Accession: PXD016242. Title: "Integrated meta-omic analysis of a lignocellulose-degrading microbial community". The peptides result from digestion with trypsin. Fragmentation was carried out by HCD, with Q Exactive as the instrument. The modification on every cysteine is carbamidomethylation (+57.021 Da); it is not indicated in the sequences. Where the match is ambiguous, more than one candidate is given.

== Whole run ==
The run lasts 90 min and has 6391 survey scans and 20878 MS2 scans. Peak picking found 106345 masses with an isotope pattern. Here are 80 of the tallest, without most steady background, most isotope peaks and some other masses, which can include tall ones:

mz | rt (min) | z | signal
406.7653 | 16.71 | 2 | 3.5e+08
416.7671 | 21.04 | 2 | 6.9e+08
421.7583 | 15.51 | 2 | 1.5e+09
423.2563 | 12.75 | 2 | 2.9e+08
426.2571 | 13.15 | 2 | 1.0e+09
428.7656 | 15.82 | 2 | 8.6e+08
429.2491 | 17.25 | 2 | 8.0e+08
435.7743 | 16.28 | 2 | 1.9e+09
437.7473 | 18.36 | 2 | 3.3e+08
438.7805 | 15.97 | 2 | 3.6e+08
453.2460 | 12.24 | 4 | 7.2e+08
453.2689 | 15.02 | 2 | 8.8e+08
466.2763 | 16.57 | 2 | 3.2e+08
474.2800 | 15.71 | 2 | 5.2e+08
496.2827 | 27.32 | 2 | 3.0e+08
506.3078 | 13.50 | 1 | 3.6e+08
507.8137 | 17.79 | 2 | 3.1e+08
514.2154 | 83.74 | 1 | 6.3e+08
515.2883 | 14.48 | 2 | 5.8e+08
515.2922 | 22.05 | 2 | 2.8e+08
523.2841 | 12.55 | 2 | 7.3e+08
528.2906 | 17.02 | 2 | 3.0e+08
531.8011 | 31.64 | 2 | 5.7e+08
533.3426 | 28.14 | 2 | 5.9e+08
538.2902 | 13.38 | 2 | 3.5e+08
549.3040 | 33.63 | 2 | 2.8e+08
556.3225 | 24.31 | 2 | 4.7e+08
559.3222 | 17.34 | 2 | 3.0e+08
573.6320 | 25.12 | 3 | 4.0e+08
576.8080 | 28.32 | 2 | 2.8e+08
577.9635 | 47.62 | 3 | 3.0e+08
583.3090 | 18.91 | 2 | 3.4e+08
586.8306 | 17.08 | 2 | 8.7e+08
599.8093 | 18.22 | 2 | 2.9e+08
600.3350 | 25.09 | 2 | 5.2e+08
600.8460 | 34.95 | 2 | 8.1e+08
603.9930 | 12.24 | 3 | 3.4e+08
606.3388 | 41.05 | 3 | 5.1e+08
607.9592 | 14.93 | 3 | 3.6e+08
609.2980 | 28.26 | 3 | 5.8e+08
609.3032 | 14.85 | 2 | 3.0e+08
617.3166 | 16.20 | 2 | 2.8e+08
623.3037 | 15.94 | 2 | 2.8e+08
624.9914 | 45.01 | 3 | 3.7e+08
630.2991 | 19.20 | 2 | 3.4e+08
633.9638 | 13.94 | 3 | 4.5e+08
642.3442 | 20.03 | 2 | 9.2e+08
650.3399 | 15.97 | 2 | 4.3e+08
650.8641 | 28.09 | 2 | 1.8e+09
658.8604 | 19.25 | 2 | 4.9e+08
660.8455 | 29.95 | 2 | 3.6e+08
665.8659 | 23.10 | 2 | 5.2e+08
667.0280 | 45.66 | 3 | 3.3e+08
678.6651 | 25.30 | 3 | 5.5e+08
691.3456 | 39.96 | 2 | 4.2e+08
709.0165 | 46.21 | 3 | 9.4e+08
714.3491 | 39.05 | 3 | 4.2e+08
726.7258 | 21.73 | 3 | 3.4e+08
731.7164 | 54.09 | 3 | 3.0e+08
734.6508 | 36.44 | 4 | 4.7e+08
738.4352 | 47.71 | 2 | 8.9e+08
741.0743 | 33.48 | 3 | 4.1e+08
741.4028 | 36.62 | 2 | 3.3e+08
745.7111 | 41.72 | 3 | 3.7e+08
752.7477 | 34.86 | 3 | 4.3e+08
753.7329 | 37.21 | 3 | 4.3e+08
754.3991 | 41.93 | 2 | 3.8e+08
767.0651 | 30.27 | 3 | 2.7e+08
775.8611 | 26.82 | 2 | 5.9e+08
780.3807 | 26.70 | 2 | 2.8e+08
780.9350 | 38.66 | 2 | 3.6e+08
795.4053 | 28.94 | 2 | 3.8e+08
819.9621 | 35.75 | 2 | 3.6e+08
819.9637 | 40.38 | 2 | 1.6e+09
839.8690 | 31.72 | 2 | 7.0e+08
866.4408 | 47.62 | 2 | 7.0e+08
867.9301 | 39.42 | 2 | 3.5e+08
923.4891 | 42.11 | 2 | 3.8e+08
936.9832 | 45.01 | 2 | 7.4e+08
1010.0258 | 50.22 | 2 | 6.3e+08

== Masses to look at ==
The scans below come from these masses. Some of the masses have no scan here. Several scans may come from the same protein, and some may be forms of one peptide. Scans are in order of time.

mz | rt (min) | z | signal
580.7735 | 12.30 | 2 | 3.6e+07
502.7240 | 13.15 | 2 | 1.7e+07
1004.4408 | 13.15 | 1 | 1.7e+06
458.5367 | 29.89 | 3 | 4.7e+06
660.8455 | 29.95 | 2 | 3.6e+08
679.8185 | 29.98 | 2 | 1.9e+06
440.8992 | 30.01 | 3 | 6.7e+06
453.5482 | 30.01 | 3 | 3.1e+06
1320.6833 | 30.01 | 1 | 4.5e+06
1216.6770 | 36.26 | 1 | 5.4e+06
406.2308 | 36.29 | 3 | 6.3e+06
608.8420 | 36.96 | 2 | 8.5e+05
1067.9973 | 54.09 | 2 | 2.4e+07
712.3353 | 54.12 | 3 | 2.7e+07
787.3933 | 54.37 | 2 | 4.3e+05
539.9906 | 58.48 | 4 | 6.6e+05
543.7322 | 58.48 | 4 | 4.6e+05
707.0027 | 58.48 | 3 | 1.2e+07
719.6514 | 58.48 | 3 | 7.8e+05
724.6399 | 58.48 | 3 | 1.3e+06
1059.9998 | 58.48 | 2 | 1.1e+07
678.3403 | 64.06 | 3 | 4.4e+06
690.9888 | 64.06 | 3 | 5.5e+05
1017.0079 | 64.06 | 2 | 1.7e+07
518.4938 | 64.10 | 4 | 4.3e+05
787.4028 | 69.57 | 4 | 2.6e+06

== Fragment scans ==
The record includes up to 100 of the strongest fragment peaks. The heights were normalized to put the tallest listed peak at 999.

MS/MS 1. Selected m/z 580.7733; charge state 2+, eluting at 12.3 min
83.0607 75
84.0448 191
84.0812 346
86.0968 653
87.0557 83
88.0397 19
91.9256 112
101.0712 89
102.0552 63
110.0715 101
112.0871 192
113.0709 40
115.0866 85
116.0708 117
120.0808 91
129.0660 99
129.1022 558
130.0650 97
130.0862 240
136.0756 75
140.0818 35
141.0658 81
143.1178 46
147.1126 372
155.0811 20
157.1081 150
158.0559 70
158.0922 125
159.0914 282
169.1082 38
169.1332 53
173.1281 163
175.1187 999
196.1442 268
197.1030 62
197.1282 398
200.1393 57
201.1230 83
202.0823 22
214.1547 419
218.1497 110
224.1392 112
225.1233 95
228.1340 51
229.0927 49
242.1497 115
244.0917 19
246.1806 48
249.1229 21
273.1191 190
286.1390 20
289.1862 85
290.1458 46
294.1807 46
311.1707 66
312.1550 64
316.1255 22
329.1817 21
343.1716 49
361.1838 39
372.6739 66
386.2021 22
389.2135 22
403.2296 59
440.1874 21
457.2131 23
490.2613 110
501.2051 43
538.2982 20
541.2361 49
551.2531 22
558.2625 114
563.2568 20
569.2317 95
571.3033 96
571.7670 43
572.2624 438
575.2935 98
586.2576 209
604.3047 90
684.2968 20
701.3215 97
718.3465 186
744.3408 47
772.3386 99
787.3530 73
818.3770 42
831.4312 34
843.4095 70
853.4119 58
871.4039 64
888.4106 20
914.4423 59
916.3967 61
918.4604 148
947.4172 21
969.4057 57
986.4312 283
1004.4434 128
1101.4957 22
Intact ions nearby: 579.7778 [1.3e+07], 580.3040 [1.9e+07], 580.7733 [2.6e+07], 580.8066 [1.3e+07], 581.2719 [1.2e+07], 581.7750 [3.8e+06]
Candidates, best first:
1. RGENEWVDR	99%
Fragment ions: y1 +R = 175.1187; y2 +D = 290.1458; y3 +V = 389.2135; y4 +W = 575.2935; y6 +NE = 818.3770; y7 +E = 947.4172; y8 +G = 1004.4434; b3 +RGE = 343.1716; b4 +N = 457.2131; b5 +E = 586.2576; b6 +W = 772.3386; b7 +V = 871.4039; b8 +D = 986.4312; y1-H2O = 157.1081; y1-NH3 = 158.0922; y2-NH3 = 273.1191; y4-NH3 = 558.2625; b2-NH3 = 197.1030; b4-NH3 = 440.1874; b5-NH3 = 569.2317; b8-NH3 = 969.4057; a6 = 744.3408; a7 = 843.4095; parent-H2O^2+ = 571.7670; parent-NH3^2+ = 572.2624; immonium E-H2O = 84.0448; immonium N = 87.0557; immonium D = 88.0397; immonium E = 102.0552; immonium R-NH3 = 112.0871; immonium W = 159.0914

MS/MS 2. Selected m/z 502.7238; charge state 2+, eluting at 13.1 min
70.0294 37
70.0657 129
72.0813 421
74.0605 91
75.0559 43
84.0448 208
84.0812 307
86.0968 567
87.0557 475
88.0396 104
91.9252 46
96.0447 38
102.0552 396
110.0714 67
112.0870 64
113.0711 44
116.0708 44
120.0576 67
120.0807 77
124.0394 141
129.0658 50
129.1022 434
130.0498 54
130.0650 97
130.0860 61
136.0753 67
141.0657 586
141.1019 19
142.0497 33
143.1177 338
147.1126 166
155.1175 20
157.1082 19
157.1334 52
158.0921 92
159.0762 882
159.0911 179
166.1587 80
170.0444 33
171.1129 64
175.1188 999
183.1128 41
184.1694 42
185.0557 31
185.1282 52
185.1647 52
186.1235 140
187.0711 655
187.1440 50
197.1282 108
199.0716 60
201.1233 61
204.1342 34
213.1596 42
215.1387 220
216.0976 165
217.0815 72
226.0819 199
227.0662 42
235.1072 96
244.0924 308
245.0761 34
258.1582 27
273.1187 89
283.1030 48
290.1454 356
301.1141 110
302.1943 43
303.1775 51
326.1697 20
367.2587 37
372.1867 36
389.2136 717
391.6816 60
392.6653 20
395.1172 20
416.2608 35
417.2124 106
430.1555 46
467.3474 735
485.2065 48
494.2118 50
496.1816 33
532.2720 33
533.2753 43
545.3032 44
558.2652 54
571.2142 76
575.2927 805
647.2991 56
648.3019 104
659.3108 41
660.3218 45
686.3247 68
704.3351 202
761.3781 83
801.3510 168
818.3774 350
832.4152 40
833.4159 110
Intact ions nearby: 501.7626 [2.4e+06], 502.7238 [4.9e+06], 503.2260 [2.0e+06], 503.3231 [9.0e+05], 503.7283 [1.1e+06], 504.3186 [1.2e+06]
Against scan 1, the neutral mass is about 156.10 Da lighter. Shared peaks include scan 1's y1, y2, y3, y4 and y6. Shifted by that mass: that scan's b3 to 187.0711 (b2 here), b4 to 301.1141 (b3 here), b5 to 430.1555 (b4 here).
Candidates, best first:
1. GENEWVDR	99%
Fragment ions: y1 +R = 175.1188; y2 +D = 290.1454; y3 +V = 389.2136; y4 +W = 575.2927; y5 +E = 704.3351; y6 +N = 818.3774; b2 +GE = 187.0711; b3 +N = 301.1141; b4 +E = 430.1555; y1-H2O = 157.1082; y1-NH3 = 158.0921; y3-NH3 = 372.1867; y4-NH3 = 558.2652; y5-H2O = 686.3247; y6-NH3 = 801.3510; b3-H2O = 283.1030; a2 = 159.0762; a3 = 273.1187; parent-NH3^2+ = 494.2118; int(EN-CO) = 216.0976; int(EN-H2O) = 226.0819; int(EN) = 244.0924; immonium V = 72.0813; immonium E-H2O = 84.0448; immonium N = 87.0557; immonium D = 88.0396; immonium E = 102.0552; immonium R-NH3 = 112.0870; immonium W = 159.0911

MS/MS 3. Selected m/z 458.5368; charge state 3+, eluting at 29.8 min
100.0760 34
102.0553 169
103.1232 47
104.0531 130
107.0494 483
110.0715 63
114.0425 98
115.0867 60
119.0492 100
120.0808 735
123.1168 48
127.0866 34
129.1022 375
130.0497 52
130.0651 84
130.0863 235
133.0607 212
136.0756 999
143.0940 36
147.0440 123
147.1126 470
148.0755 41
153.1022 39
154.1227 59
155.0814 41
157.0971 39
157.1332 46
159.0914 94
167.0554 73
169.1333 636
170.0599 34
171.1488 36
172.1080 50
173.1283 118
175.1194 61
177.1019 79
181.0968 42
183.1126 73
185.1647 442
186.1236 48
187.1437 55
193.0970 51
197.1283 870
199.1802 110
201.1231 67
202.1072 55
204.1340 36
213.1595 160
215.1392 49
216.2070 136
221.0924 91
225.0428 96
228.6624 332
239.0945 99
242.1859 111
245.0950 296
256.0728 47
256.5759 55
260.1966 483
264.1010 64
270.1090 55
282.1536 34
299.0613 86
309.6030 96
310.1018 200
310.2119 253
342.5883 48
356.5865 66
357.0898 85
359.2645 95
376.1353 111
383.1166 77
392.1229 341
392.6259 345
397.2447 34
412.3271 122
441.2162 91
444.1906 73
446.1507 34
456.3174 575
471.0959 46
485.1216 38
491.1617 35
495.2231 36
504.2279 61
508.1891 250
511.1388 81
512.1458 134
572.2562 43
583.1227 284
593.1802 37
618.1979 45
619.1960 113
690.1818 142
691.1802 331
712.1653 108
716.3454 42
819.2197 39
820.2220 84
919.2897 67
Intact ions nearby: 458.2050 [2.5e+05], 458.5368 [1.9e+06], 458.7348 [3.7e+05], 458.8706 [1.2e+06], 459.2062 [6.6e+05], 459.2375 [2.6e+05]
Candidates, best first:
1. YGFPGDEVPVIK with an iron(III) ion in place of three protons (+52.911 Da) (unlocalised)	90%
Fragment ions: y1 +K = 147.1126; y2 +I = 260.1966; y3 +V = 359.2645; y4 +P = 456.3174; y4^2+ = 228.6624; b2 +YG = 221.0924; b7 = 819.2197; y1-H2O = 129.1022; y1-NH3 = 130.0863; y2-H2O = 242.1859; b5-H2O = 504.2279; a2 = 193.0970; int(PVI) = 310.2119; immonium E = 102.0553; immonium F = 120.0808; immonium Y = 136.0756

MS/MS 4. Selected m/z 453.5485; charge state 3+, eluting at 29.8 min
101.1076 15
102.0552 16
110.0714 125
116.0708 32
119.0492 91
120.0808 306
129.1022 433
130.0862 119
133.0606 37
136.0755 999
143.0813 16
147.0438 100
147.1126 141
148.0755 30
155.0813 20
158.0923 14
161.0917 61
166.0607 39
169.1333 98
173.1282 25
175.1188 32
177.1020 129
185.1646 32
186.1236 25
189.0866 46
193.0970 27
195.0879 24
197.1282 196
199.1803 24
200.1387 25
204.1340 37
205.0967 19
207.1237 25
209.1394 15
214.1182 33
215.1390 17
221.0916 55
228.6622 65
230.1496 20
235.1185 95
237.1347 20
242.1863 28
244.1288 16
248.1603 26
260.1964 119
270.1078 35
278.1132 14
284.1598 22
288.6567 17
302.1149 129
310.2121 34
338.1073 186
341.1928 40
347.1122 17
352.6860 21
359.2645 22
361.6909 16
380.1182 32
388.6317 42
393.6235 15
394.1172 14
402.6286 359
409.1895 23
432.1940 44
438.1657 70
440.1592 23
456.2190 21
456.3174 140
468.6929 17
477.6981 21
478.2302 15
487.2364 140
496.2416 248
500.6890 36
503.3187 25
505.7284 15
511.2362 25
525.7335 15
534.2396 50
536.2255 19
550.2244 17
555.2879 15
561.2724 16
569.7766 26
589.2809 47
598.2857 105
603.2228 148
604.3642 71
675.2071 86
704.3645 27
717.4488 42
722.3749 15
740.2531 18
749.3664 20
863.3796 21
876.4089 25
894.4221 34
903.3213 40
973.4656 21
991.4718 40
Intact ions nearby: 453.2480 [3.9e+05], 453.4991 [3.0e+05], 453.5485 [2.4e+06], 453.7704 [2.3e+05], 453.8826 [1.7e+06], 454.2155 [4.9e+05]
Relative to scan 3, the neutral mass is about 14.96 Da lighter. Recurring here: scan 3's b2, y1, y2, y3, y4 and y4^2+.
Candidates, best first:
1. YGFPGDEVPVIK + a calcium ion in place of two protons (+37.947 Da) (site open)	90%
Fragment ions: y1 +K = 147.1126; y2 +I = 260.1964; y3 +V = 359.2645; y4 +P = 456.3174; y4^2+ = 228.6622; y6 +E(ca)V = 722.3749; y6^2+ = 361.6909; y8 +GD = 894.4221; y9 +P = 991.4718; y9^2+ = 496.2416; y10^2+ +F = 569.7766; y11^2+ +G = 598.2857; b2 +YG = 221.0916; b8 = 903.3213; y1-H2O = 129.1022; y1-NH3 = 130.0862; y2-H2O = 242.1863; y6-H2O = 704.3645; y6-H2O^2+ = 352.6860; y8-H2O = 876.4089; y9-H2O = 973.4656; y9-H2O^2+ = 487.2364; y11-H2O^2+ = 589.2809; a2 = 193.0970; int(PG) = 155.0813; int(VP-CO) = 169.1333; int(GF-CO) = 177.1020; int(VP) = 197.1282; int(GF) = 205.0967; int(PGD) = 270.1078; int(PVI) = 310.2121; immonium K = 101.1076; immonium F = 120.0808; immonium Y = 136.0755

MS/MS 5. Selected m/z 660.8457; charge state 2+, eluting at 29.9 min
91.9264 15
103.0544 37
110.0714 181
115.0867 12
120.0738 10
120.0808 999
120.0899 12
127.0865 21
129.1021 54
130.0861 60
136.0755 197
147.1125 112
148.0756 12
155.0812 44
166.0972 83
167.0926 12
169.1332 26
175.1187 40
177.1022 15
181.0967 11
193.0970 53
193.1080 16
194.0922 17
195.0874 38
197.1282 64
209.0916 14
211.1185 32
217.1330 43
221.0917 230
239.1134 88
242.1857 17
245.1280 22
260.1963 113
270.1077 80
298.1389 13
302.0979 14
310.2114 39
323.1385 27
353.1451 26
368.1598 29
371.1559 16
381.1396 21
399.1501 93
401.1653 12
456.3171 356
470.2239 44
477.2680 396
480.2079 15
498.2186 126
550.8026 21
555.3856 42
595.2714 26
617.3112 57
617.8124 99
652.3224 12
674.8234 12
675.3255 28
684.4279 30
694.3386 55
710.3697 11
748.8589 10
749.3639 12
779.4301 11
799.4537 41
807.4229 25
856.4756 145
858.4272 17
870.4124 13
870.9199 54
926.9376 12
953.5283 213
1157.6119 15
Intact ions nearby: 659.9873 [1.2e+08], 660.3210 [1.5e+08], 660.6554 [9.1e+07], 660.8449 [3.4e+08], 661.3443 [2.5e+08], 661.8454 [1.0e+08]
Relative to scan 4, the neutral mass is about 37.95 Da lighter. The peaks in common include that scan's b2, y1, y2 and y4. Moved by the same mass, divided by the ion's charge: that scan's y6 to 684.4279, y8 to 856.4756, y9 to 953.5283, y9^2+ to 477.2680, y10^2+ to 550.8026.
Candidates, best first:
1. YGFPGDEVPVIK	99%
Fragment ions: y1 +K = 147.1125; y2 +I = 260.1963; y4 +PV = 456.3171; y5 +V = 555.3856; y6 +E = 684.4279; y7 +D = 799.4537; y8 +G = 856.4756; y9 +P = 953.5283; y9^2+ = 477.2680; y10^2+ +F = 550.8026; y11 +G = 1157.6119; b2 +YG = 221.0917; b3 +F = 368.1598; y1-H2O = 129.1021; y1-NH3 = 130.0861; y2-H2O = 242.1857; a2 = 193.0970; int(PG-CO) = 127.0865; int(PG) = 155.0812; int(VP-CO) = 169.1332; int(VP) = 197.1282; int(FP-CO) = 217.1330; int(FP) = 245.1280; int(PGD) = 270.1077; int(GDE) = 302.0979; int(PVI) = 310.2114; int(PGDE) = 399.1501; int(GDEV) = 401.1653; int(PGDEV) = 498.2186; int(PGDEVP) = 595.2714; immonium F = 120.0808; immonium Y = 136.0755

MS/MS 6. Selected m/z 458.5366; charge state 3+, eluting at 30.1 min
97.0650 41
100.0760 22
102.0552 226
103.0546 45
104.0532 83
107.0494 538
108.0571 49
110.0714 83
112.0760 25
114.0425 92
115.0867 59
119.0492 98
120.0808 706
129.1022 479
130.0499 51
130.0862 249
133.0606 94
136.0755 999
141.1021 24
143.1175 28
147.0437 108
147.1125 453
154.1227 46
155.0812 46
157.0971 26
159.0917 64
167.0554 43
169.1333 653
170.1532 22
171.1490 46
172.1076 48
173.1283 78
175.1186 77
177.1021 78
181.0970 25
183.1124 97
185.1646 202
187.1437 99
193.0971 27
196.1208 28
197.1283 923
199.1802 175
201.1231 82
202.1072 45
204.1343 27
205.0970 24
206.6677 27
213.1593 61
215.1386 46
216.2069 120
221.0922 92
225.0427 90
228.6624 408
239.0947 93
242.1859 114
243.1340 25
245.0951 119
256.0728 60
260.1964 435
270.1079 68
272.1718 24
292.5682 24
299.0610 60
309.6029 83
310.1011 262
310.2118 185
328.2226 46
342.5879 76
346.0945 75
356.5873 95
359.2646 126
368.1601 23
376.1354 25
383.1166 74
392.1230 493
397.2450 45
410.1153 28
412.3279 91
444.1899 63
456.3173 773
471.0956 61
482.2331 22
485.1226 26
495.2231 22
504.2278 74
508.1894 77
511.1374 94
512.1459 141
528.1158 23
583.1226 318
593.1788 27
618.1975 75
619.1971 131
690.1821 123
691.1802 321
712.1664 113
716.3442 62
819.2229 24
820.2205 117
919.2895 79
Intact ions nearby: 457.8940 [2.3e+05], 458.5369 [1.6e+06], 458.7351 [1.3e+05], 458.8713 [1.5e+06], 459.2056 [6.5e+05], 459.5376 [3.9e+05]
Same precursor as scan 3 and at about the same time. Shared peaks include that scan's b2, y1, y2, y3, y4 and y4^2+.
Candidates, best first:
1. YGFPGDEVPVIK with an iron(III) ion in place of three protons (+52.911 Da) (unlocalised)	90%
Fragment ions: y1 +K = 147.1125; y2 +I = 260.1964; y3 +V = 359.2646; y4 +P = 456.3173; y4^2+ = 228.6624; b2 +YG = 221.0922; b3 +F = 368.1601; y1-H2O = 129.1022; y1-NH3 = 130.0862; y2-H2O = 242.1859; b5-H2O = 504.2278; a2 = 193.0971; int(PVI) = 310.2118; immonium E = 102.0552; immonium F = 120.0808; immonium Y = 136.0755

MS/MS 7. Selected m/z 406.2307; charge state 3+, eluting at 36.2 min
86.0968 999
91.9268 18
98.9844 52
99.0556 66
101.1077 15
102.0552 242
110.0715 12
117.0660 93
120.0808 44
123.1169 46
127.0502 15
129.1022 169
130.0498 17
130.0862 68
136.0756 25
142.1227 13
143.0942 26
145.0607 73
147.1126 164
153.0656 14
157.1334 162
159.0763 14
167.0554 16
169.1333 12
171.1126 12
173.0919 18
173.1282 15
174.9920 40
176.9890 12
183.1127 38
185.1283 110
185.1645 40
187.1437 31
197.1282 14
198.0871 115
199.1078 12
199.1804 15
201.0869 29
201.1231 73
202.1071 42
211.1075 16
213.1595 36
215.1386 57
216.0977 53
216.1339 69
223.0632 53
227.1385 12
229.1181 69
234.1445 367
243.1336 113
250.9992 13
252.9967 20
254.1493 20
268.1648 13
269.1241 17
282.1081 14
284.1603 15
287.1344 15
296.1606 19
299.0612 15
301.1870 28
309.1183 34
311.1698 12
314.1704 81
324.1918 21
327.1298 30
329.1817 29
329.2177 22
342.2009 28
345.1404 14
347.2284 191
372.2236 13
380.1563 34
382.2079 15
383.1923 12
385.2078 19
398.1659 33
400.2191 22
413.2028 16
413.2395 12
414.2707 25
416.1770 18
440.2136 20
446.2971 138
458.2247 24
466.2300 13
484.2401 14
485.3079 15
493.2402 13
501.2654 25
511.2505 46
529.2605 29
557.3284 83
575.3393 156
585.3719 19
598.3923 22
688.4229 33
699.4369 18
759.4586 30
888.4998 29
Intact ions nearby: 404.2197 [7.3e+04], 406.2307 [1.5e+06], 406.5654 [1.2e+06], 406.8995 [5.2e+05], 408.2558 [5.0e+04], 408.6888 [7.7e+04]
Candidates, best first:
1. GSALEALEVLSK	99%
Fragment ions: y1 +K = 147.1126; y2 +S = 234.1445; y3 +L = 347.2284; y4 +V = 446.2971; y5 +E = 575.3393; y6 +L = 688.4229; y7 +A = 759.4586; y8 +E = 888.4998; b2 +GS = 145.0607; b3 +A = 216.0977; b4 +L = 329.1817; b5 +E = 458.2247; b6 +A = 529.2605; y1-H2O = 129.1022; y1-NH3 = 130.0862; y2-H2O = 216.1339; y3-H2O = 329.2177; y4-NH3^2+ = 215.1386; y5-H2O = 557.3284; b2-H2O = 127.0502; b3-H2O = 198.0871; b4-H2O = 311.1698; b5-H2O = 440.2136; b6-H2O = 511.2505; a2 = 117.0660; a4 = 301.1870; a6 = 501.2654; int(AL-CO) = 157.1334; int(SA) = 159.0763; int(EA-CO) = 173.0919; int(LS-CO) = 173.1282; int(LS-H2O) = 183.1127; int(AL) = 185.1283; int(VL-CO) = 185.1645; int(EA) = 201.0869; int(LS) = 201.1231; int(EV-H2O) = 211.1075; int(VL) = 213.1595; int(EV) = 229.1181; int(LE) = 243.1336; int(ALE-H2O) = 296.1606; int(ALE) = 314.1704; int(LEV-H2O) = 324.1918; int(LEV) = 342.2009; int(ALEA) = 385.2078; int(ALEV) = 413.2395; immonium L/I = 86.0968; immonium K = 101.1077; immonium E = 102.0552

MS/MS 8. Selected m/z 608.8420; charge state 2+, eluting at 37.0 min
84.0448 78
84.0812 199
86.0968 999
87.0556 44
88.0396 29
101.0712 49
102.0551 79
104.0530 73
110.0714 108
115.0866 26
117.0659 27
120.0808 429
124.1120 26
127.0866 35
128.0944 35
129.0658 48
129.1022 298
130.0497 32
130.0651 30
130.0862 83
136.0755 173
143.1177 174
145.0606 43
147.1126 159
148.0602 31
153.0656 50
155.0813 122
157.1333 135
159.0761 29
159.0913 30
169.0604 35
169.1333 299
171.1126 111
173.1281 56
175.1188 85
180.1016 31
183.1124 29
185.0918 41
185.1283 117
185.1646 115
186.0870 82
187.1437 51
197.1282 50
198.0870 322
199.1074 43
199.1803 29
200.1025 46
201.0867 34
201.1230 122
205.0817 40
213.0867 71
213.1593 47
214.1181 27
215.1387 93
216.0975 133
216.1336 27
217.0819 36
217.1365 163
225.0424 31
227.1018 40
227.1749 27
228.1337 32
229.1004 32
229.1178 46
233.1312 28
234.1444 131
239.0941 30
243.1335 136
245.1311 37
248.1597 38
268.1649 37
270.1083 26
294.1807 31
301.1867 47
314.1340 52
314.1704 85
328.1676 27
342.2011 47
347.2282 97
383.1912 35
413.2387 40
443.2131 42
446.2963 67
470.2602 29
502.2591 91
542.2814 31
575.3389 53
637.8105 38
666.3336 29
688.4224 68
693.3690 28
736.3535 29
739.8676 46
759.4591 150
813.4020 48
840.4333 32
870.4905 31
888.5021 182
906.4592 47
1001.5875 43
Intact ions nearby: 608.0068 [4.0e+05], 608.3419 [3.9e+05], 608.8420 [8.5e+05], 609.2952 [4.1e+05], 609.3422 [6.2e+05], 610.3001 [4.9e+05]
Same neutral mass as scan 7, at another charge. Shared peaks include that scan's y1, y2, y3, y4, y5, y6, y7 and y8.
Candidates, best first:
1. GSALEALEVLSK	99%
Fragment ions: y1 +K = 147.1126; y2 +S = 234.1444; y3 +L = 347.2282; y4 +V = 446.2963; y5 +E = 575.3389; y6 +L = 688.4224; y7 +A = 759.4591; y8 +E = 888.5021; y9 +L = 1001.5875; b2 +GS = 145.0606; b3 +A = 216.0975; y1-H2O = 129.1022; y1-NH3 = 130.0862; y2-H2O = 216.1336; y8-H2O = 870.4905; b3-H2O = 198.0870; a2 = 117.0659; int(ALE) = 314.1704; int(LEV) = 342.2011; int(ALEV) = 413.2387; int(EALE) = 443.2131; immonium E-H2O = 84.0448; immonium K-NH3 = 84.0812; immonium L/I = 86.0968; immonium E = 102.0551

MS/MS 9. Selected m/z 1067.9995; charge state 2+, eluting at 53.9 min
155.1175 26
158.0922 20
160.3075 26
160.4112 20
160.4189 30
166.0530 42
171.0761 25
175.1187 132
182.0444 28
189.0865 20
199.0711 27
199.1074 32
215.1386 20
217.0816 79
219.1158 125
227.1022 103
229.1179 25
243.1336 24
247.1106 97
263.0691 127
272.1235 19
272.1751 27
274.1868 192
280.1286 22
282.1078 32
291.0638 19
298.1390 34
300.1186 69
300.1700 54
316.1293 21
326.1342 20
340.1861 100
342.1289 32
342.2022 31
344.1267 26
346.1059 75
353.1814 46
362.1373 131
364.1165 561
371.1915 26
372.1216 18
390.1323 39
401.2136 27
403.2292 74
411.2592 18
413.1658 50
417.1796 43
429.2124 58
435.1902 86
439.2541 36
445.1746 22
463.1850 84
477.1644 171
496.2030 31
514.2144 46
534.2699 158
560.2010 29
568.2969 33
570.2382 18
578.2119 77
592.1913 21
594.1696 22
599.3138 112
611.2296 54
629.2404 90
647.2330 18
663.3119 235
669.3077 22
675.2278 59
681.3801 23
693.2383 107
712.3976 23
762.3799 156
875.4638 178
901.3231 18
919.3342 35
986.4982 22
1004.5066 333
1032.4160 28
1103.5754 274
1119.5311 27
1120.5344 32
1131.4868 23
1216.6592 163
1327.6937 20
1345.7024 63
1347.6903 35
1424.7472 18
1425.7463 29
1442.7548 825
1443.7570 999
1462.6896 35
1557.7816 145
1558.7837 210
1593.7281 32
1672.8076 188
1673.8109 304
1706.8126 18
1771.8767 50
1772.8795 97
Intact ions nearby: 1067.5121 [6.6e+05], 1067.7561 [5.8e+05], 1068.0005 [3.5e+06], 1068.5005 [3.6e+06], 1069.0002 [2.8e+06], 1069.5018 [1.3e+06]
Candidates, best first:
1. TDM(ox)VDDPELVELVEMEVR	99%
Fragment ions: y1 +R = 175.1187; y2 +V = 274.1868; y3 +E = 403.2292; y4 +M = 534.2699; y5 +E = 663.3119; y6 +V = 762.3799; y7 +L = 875.4638; y8 +E = 1004.5066; y9 +V = 1103.5754; y10 +L = 1216.6592; y11 +E = 1345.7024; y12 +P = 1442.7548; y13 +D = 1557.7816; y14 +D = 1672.8076; y15 +V = 1771.8767; b2 +TD = 217.0816; b3 +M(ox) = 364.1165; b4 +V = 463.1850; b5 +D = 578.2119; b6 +D = 693.2383; b8 +PE = 919.3342; b9 +L = 1032.4160; b10 +V = 1131.4868; y1-NH3 = 158.0922; y8-H2O = 986.4982; y11-H2O = 1327.6937; y12-H2O = 1424.7472; b2-H2O = 199.0711; b3-CH4SO = 300.1186; b3-H2O = 346.1059; b4-H2O = 445.1746; b5-CH4SO = 514.2144; b5-H2O = 560.2010; b6-CH4SO = 629.2404; b6-H2O = 675.2278; b8-H2O = 901.3231; a2 = 189.0865; a4 = 435.1902; int(PE-CO) = 199.1074; int(EL-CO) = 215.1386; int(M(ox)V-CO) = 219.1158; int(PE) = 227.1022; int(VE) = 229.1179; int(EL) = 243.1336; int(M(ox)V) = 247.1106; int(DM(ox)) = 263.0691; int(PEL) = 340.1861; int(DPE) = 342.1289; int(ELV) = 342.2022; int(DM(ox)V) = 362.1373; int(EME-H2O) = 372.1216; int(EME) = 390.1323; int(PELV) = 439.2541; int(DM(ox)VD) = 477.1644; int(PELVE) = 568.2969; int(PELVEL) = 681.3801; y12-H2O M+1 = 1425.7463; y12 M+1 = 1443.7570; y13 M+1 = 1558.7837; y14 M+1 = 1673.8109; y15 M+1 = 1772.8795

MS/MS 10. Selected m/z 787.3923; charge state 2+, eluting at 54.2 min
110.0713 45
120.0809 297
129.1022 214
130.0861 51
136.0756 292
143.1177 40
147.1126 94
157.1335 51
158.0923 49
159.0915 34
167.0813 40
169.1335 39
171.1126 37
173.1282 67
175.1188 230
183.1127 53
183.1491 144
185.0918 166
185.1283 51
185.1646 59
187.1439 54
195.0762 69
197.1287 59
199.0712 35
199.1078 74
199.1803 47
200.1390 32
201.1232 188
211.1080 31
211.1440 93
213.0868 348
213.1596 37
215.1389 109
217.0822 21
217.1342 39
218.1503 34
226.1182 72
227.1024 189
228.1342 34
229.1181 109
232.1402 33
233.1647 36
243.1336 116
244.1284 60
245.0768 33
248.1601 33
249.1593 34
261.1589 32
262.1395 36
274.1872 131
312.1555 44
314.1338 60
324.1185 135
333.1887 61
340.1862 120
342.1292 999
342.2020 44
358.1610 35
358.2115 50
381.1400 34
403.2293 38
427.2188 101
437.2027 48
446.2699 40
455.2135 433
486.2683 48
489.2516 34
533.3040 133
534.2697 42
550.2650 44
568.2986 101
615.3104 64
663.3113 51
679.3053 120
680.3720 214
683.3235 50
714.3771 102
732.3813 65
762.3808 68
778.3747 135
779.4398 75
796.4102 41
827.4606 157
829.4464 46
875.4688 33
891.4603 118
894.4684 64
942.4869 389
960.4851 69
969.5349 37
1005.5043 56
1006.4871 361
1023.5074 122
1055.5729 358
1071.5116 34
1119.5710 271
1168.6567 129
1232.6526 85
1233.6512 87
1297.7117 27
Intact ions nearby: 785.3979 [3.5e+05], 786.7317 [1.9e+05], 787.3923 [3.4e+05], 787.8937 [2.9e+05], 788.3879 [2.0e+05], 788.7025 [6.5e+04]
Against scan 9, this peptide measures about 561.21 Da lighter. Shared peaks include scan 9's y1, y2 and y3.
Candidates, best first:
1. DPELVELVEM(ox)EVR	99%
Fragment ions: y1 +R = 175.1188; y2 +V = 274.1872; y3 +E = 403.2293; y4 +M(ox) = 550.2650; y5 +E = 679.3053; y6 +V = 778.3747; y7 +L = 891.4603; y9 +VE = 1119.5710; y10 +L = 1232.6526; b2 +DP = 213.0868; b3 +E = 342.1292; b4 +L = 455.2135; b6 +VE = 683.3235; b7 +L = 796.4102; y1-NH3 = 158.0923; y4-CH4SO = 486.2683; y5-CH4SO = 615.3104; y6-CH4SO = 714.3771; y7-CH4SO = 827.4606; y9-CH4SO = 1055.5729; y10-CH4SO = 1168.6567; b2-H2O = 195.0762; b3-H2O = 324.1185; b4-H2O = 437.2027; a2 = 185.0918; a3 = 314.1338; a4 = 427.2188; int(PEL) = 340.1862; int(ELV) = 342.2020; int(PELVE) = 568.2986; y10 M+1 = 1233.6512

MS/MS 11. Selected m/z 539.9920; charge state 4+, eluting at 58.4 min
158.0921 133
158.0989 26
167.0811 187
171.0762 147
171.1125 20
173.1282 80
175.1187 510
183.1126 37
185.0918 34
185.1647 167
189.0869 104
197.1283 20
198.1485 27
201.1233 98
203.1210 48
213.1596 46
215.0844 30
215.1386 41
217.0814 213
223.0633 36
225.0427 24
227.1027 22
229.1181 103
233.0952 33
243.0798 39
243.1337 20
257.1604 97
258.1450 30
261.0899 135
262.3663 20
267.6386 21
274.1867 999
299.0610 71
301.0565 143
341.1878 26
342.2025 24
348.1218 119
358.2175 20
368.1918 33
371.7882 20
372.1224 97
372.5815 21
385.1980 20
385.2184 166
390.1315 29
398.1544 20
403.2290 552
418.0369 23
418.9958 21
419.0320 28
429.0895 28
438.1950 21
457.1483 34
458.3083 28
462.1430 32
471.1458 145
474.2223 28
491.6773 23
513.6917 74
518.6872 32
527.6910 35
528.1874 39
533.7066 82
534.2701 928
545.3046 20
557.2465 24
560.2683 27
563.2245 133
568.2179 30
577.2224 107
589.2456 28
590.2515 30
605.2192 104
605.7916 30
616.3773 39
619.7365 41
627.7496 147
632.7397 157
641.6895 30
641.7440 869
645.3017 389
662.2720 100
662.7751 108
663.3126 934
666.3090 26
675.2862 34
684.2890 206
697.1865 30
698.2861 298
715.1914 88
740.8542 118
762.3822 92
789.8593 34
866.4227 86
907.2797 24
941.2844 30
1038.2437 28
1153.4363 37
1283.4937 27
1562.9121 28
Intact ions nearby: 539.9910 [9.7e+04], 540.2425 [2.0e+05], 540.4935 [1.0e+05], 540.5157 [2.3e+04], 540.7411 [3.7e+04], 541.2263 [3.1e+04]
Relative to scan 9, this peptide measures about 21.95 Da heavier. Recurring here: that scan's b2, y1, y2, y3, y4, y5 and y6. Shifted by that mass: that scan's b6 to 715.1914, b8 to 941.2844, b10 to 1153.4363.
Candidates, best first:
1. TDMVDDPELVELVEMEVR with a calcium ion in place of two protons (+37.947 Da) (unlocalised)	90%
Fragment ions: y1 +R = 175.1187; y2 +V = 274.1867; y3 +E = 403.2290; y4 +M = 534.2701; y4^2+ = 267.6386; y5 +E = 663.3126; y6 +V = 762.3822; b2 +TD = 217.0814; b3 +M = 348.1218; b6 +VD(ca)D = 715.1914; b8 +PE = 941.2844; b10 +LV = 1153.4363; y1-NH3 = 158.0921; y2-NH3 = 257.1604; y3-H2O = 385.2184; y5-H2O = 645.3017; b6-H2O = 697.1865; a2 = 189.0869; int(LV-CO) = 185.1647; int(VE-CO) = 201.1233; int(LV) = 213.1596; int(EL-CO) = 215.1386; int(PE) = 227.1027; int(VE) = 229.1181; int(EM-CO) = 233.0952; int(EM-H2O) = 243.0798; int(EL) = 243.1337; int(EM) = 261.0899; int(ELV) = 342.2025; int(EME-H2O) = 372.1224; int(EME) = 390.1315

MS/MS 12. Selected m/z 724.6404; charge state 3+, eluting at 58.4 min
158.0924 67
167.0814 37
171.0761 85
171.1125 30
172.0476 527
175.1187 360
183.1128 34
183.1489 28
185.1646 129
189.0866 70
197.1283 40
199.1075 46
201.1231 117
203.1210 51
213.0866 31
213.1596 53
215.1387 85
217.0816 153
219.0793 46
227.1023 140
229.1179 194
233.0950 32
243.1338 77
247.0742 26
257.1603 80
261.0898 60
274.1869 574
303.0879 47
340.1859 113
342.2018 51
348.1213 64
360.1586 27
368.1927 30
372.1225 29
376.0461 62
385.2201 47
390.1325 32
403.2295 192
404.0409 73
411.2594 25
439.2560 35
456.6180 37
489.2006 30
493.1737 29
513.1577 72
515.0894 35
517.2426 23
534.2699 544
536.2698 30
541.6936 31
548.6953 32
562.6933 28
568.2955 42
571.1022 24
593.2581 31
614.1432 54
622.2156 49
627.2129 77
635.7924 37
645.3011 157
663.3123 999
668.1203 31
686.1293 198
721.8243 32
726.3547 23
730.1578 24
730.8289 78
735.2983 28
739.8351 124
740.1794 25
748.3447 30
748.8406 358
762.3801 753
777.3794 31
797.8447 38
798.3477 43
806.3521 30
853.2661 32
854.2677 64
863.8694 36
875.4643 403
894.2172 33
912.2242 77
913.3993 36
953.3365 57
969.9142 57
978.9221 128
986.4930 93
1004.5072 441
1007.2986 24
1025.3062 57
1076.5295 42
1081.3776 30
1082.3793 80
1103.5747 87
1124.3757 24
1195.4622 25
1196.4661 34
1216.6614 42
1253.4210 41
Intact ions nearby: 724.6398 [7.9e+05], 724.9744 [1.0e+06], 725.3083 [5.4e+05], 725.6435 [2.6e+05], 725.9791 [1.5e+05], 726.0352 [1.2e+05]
Compared with scan 11, the neutral mass is about 14.96 Da heavier. Shared peaks include scan 11's b2, b3, y1, y2, y3, y4, y5 and y6.
Candidates, best first:
1. TDMVDDPELVELVEMEVR plus an iron(III) ion in place of three protons (+52.911 Da), site not determined	90%
Fragment ions: y1 +R = 175.1187; y2 +V = 274.1869; y3 +E = 403.2295; y4 +M = 534.2699; y5 +E = 663.3123; y6 +V = 762.3801; y7 +L = 875.4643; y8 +E = 1004.5072; y9 +V = 1103.5747; y10 +L = 1216.6614; b2 +TD = 217.0816; b3 +M = 348.1213; y1-NH3 = 158.0924; y2-NH3 = 257.1603; y3-H2O = 385.2201; y4-NH3 = 517.2426; y5-H2O = 645.3011; y8-H2O = 986.4930; a2 = 189.0866; int(LV-CO) = 185.1646; int(VE-CO) = 201.1231; int(DP) = 213.0866; int(LV) = 213.1596; int(EL-CO) = 215.1387; int(DM-CO) = 219.0793; int(VE) = 229.1179; int(EM-CO) = 233.0950; int(EL) = 243.1338; int(DM) = 247.0742; int(EM) = 261.0898; int(LVE) = 342.2018; int(VEM) = 360.1586; int(EME-H2O) = 372.1225; int(EME) = 390.1325; int(VEME) = 489.2006

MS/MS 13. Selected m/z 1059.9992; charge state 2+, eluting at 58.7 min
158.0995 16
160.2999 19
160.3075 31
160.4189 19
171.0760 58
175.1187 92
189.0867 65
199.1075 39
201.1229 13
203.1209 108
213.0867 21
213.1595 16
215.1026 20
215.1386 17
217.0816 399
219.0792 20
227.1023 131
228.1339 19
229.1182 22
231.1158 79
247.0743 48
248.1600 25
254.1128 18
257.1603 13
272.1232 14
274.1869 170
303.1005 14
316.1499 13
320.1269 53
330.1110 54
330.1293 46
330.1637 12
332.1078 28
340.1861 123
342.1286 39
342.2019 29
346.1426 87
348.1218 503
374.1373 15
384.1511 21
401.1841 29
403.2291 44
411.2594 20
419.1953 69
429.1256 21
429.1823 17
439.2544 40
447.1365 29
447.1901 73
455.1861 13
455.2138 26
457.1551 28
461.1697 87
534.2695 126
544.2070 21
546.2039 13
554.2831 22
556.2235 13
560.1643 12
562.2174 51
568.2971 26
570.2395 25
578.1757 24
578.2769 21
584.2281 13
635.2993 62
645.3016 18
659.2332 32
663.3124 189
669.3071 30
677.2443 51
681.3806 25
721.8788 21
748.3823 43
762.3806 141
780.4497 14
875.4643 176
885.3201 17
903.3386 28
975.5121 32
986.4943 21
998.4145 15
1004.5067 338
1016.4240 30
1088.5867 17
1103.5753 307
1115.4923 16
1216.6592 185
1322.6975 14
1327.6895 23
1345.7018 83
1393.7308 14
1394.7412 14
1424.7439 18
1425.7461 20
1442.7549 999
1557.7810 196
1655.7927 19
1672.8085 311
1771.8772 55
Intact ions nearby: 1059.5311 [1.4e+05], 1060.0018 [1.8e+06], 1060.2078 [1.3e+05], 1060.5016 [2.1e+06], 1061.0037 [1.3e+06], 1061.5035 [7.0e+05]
Against scan 9, this peptide measures about 16.00 Da lighter. The peaks in common include that scan's y8, y9, y10, y11, y12, y13, y14 and y15. Moved by the same mass: scan 9's b3 to 348.1218, b4 to 447.1901, b5 to 562.2174, b6 to 677.2443, b8 to 903.3386.
Candidates, best first:
1. TDMVDDPELVELVEMEVR	99%
Fragment ions: y1 +R = 175.1187; y2 +V = 274.1869; y3 +E = 403.2291; y4 +M = 534.2695; y5 +E = 663.3124; y6 +V = 762.3806; y7 +L = 875.4643; y8 +E = 1004.5067; y9 +V = 1103.5753; y10 +L = 1216.6592; y11 +E = 1345.7018; y12 +P = 1442.7549; y12^2+ = 721.8788; y13 +D = 1557.7810; y14 +D = 1672.8085; y15 +V = 1771.8772; b2 +TD = 217.0816; b3 +M = 348.1218; b4 +V = 447.1901; b5 +D = 562.2174; b6 +D = 677.2443; b8 +PE = 903.3386; b9 +L = 1016.4240; b10 +V = 1115.4923; y2-NH3 = 257.1603; y5-H2O = 645.3016; y8-H2O = 986.4943; y11-H2O = 1327.6895; y12-H2O = 1424.7439; y14-NH3 = 1655.7927; b3-H2O = 330.1110; b4-H2O = 429.1823; b5-H2O = 544.2070; b6-H2O = 659.2332; b8-H2O = 885.3201; b9-H2O = 998.4145; a2 = 189.0867; a3 = 320.1269; a4 = 419.1953; int(PE-CO) = 199.1075; int(VE-CO) = 201.1229; int(MV-CO) = 203.1209; int(DP) = 213.0867; int(LV) = 213.1595; int(VD) = 215.1026; int(DM-CO) = 219.0792; int(PE) = 227.1023; int(VE) = 229.1182; int(MV) = 231.1158; int(DM) = 247.0743; int(VDD) = 330.1293; int(PEL) = 340.1861; int(DPE) = 342.1286; int(ELV) = 342.2019; int(DMV) = 346.1426; int(PELV) = 439.2544; int(DPEL) = 455.2138; int(DDPE) = 457.1551; int(DMVD) = 461.1697; int(PELVE) = 568.2971; int(PELVEL) = 681.3806; y12-H2O M+1 = 1425.7461

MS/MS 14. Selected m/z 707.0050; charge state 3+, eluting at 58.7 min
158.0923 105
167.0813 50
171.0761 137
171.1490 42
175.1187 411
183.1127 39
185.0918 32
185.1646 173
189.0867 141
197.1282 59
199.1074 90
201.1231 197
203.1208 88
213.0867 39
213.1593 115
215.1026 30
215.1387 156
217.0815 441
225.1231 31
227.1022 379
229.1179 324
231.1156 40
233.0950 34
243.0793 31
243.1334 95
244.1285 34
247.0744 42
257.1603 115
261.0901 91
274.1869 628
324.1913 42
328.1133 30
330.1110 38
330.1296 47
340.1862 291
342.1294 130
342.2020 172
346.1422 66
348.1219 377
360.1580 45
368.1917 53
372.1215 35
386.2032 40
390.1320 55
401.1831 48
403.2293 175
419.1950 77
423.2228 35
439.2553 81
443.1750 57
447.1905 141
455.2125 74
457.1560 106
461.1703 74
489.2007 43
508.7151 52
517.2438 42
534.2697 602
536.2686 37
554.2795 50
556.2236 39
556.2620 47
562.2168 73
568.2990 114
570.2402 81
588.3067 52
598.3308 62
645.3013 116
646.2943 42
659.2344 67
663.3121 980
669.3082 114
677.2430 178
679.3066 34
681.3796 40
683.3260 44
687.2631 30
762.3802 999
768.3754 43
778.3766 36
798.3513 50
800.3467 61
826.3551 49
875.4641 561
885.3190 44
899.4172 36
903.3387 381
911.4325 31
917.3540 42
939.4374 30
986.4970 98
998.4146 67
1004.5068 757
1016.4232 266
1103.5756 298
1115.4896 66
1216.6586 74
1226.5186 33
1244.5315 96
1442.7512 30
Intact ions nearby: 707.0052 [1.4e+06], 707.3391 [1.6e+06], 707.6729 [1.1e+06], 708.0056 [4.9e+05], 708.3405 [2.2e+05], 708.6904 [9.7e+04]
The same neutral mass as scan 13, in a different charge state and at about the same time. Shared peaks include scan 13's y4, y5, y6, y7, y8, y9, y10 and y12.
Candidates, best first:
1. TDMVDDPELVELVEMEVR	99%
Fragment ions: y1 +R = 175.1187; y2 +V = 274.1869; y3 +E = 403.2293; y4 +M = 534.2697; y5 +E = 663.3121; y6 +V = 762.3802; y7 +L = 875.4641; y8 +E = 1004.5068; y9 +V = 1103.5756; y10 +L = 1216.6586; y12 +PE = 1442.7512; b2 +TD = 217.0815; b3 +M = 348.1219; b4 +V = 447.1905; b5 +D = 562.2168; b6 +D = 677.2430; b8 +PE = 903.3387; b9 +L = 1016.4232; b10 +V = 1115.4896; b11 +E = 1244.5315; y1-NH3 = 158.0923; y2-NH3 = 257.1603; y3-NH3 = 386.2032; y4-NH3 = 517.2438; y5-H2O = 645.3013; y8-H2O = 986.4970; b3-H2O = 330.1110; b6-H2O = 659.2344; b9-H2O = 998.4146; b11-H2O = 1226.5186; a2 = 189.0867; a4 = 419.1950; int(DP-CO) = 185.0918; int(LV-CO) = 185.1646; int(PE-CO) = 199.1074; int(VE-CO) = 201.1231; int(MV-CO) = 203.1208; int(DP) = 213.0867; int(LV) = 213.1593; int(VD) = 215.1026; int(EL-CO) = 215.1387; int(EL-H2O) = 225.1231; int(PE) = 227.1022; int(VE) = 229.1179; int(MV) = 231.1156; int(EM-CO) = 233.0950; int(EM-H2O) = 243.0793; int(EL) = 243.1334; int(DM) = 247.0744; int(EM) = 261.0901; int(ELV-H2O) = 324.1913; int(DDP) = 328.1133; int(VDD) = 330.1296; int(PEL) = 340.1862; int(DPE) = 342.1294; int(ELV) = 342.2020; int(DMV) = 346.1422; int(VEM) = 360.1580; int(EME-H2O) = 372.1215; int(EME) = 390.1320; int(PELV) = 439.2553; int(DPEL) = 455.2125; int(DDPE) = 457.1560; int(DMVD) = 461.1703; int(VEME) = 489.2007; int(PELVE) = 568.2990; int(PELVEL) = 681.3796

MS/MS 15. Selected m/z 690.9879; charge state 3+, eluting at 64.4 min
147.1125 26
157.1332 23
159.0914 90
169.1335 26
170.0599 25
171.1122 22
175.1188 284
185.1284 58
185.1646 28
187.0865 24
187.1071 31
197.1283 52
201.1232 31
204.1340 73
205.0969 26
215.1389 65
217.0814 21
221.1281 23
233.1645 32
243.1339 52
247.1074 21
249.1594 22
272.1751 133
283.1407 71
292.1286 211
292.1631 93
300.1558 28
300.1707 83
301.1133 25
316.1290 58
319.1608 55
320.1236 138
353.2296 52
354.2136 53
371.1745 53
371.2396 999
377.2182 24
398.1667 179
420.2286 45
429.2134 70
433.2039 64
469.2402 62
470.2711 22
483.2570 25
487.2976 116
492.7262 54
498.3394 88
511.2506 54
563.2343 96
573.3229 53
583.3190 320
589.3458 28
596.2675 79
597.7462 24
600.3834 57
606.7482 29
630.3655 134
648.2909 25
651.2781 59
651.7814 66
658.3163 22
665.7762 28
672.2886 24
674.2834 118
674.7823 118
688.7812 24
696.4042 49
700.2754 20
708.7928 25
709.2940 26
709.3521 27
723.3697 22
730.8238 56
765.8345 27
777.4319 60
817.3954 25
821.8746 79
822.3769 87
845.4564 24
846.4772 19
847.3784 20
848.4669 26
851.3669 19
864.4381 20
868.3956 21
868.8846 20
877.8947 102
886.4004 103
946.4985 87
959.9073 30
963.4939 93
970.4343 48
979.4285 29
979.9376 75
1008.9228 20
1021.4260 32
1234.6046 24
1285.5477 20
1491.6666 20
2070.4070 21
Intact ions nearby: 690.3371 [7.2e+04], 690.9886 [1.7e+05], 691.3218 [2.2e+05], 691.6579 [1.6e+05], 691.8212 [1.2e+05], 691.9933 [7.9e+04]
Candidates, best first:
1. IWELIDAMDSYIPDPVR, carrying a calcium ion in place of two protons (+37.947 Da) at an undetermined site	90%
Fragment ions: y1 +R = 175.1188; y3 +PV = 371.2396; y5 +PD = 583.3190; y5^2+ = 292.1631; y6 +I = 696.4042; y8 +SY = 946.4985; y11^2+ +AMD(ca) = 651.2781; y12^2+ +D = 708.7928; y14^2+ +LI = 821.8746; y15^2+ +E = 886.4004; y16^2+ +W = 979.4285; b2 +IW = 300.1707; b3 +E = 429.2134; y3-H2O = 353.2296; y3-NH3 = 354.2136; y4-NH3 = 469.2402; y12-NH3^2+ = 700.2754; y16-H2O^2+ = 970.4343; a2 = 272.1751; int(PV-CO) = 169.1335; int(PV) = 197.1283; int(EL-CO) = 215.1389; int(EL) = 243.1339; int(IDA) = 300.1558; int(WE) = 316.1290; immonium W = 159.0914; y11^2+ M+1 = 651.7814; y12^2+ M+1 = 709.2940; y14^2+ M+1 = 822.3769

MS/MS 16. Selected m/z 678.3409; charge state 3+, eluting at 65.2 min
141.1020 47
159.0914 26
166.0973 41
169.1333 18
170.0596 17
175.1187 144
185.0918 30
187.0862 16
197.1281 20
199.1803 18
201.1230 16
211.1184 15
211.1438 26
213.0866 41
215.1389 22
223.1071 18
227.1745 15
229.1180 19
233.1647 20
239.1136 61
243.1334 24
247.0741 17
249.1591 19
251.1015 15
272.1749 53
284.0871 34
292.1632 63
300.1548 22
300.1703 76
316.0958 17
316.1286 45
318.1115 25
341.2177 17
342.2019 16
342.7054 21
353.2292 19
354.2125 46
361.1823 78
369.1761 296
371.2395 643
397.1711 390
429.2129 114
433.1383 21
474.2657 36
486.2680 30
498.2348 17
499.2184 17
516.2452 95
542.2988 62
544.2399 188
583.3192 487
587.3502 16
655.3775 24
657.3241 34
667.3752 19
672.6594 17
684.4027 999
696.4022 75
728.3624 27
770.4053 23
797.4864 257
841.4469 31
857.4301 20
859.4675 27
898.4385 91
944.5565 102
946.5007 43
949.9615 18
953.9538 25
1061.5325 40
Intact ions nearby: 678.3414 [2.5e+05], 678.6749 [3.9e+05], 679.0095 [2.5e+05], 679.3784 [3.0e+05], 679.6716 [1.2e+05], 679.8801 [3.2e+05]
Compared with scan 15, the neutral mass is about 37.94 Da lighter. Shared peaks include that scan's b2, b3, y1, y3, y5, y5^2+, y6 and y8.
Candidates, best first:
1. IWELIDAMDSYIPDPVR	99%
Fragment ions: y1 +R = 175.1187; y3 +PV = 371.2395; y4 +D = 486.2680; y5 +P = 583.3192; y5^2+ = 292.1632; y6 +I = 696.4022; y7 +Y = 859.4675; y8 +S = 946.5007; y9 +D = 1061.5325; b2 +IW = 300.1703; b3 +E = 429.2129; b4 +L = 542.2988; b5 +I = 655.3775; b6 +D = 770.4053; b7 +A = 841.4469; y3-H2O = 353.2292; y3-NH3 = 354.2125; a2 = 272.1749; parent-NH3^3+ = 672.6594; int(IDA) = 300.1548; int(DAM) = 318.1115; int(LID) = 342.2019; int(DAMD) = 433.1383; immonium W = 159.0914

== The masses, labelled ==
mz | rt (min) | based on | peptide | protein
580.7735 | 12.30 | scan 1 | RGENEWVDR | tuf
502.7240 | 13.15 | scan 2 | GENEWVDR | tuf
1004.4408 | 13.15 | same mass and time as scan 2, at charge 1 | GENEWVDR | tuf
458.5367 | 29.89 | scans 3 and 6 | YGFPGDEVPVIK plus an iron(III) ion in place of three protons (+52.911 Da), site not determined | tuf
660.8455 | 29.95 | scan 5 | YGFPGDEVPVIK | tuf
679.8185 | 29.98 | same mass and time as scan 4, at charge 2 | YGFPGDEVPVIK plus a calcium ion in place of two protons (+37.947 Da), site not determined | tuf
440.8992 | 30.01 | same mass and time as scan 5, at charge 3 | YGFPGDEVPVIK | tuf
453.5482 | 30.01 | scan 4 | YGFPGDEVPVIK and a calcium ion in place of two protons (+37.947 Da), position not fixed by the fragments | tuf
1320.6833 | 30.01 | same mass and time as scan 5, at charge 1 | YGFPGDEVPVIK | tuf
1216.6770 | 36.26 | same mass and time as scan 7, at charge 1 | GSALEALEVLSK | tuf
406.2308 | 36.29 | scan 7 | GSALEALEVLSK | tuf
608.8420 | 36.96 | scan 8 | GSALEALEVLSK | tuf
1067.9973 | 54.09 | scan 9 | TDM(ox)VDDPELVELVEMEVR | tuf
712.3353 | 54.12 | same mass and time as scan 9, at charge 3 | TDM(ox)VDDPELVELVEMEVR | tuf
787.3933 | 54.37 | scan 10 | DPELVELVEM(ox)EVR | tuf
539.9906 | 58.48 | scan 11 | TDMVDDPELVELVEMEVR plus a calcium ion in place of two protons (+37.947 Da), site not determined | tuf
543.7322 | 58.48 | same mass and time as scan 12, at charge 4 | TDMVDDPELVELVEMEVR plus an iron(III) ion in place of three protons (+52.911 Da), site not determined | tuf
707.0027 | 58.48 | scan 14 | TDMVDDPELVELVEMEVR | tuf
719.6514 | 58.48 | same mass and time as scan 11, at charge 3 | TDMVDDPELVELVEMEVR with a calcium ion in place of two protons (+37.947 Da); the site is not settled | tuf
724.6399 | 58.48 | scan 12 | TDMVDDPELVELVEMEVR + an iron(III) ion in place of three protons (+52.911 Da) (site open) | tuf
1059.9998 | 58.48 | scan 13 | TDMVDDPELVELVEMEVR | tuf
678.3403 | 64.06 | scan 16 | IWELIDAMDSYIPDPVR | tuf
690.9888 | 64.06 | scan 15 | IWELIDAMDSYIPDPVR with a calcium ion in place of two protons (+37.947 Da) (unlocalised) | tuf
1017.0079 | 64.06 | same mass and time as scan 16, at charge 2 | IWELIDAMDSYIPDPVR | tuf
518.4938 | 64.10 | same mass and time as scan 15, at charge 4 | IWELIDAMDSYIPDPVR + a calcium ion in place of two protons (+37.947 Da) (site open) | tuf
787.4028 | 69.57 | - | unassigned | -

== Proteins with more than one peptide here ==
- Scans 1, 2, 3, 4, 5, 6, 7, 8, 9, 10, 11, 12, 13, 14, 15 and 16: 7 peptides of Elongation factor Tu (tuf, B5Y989, Coprothermobacter proteolyticus). These scans cover residues 138-155, 161-184 and 190-215 of its 405 residues.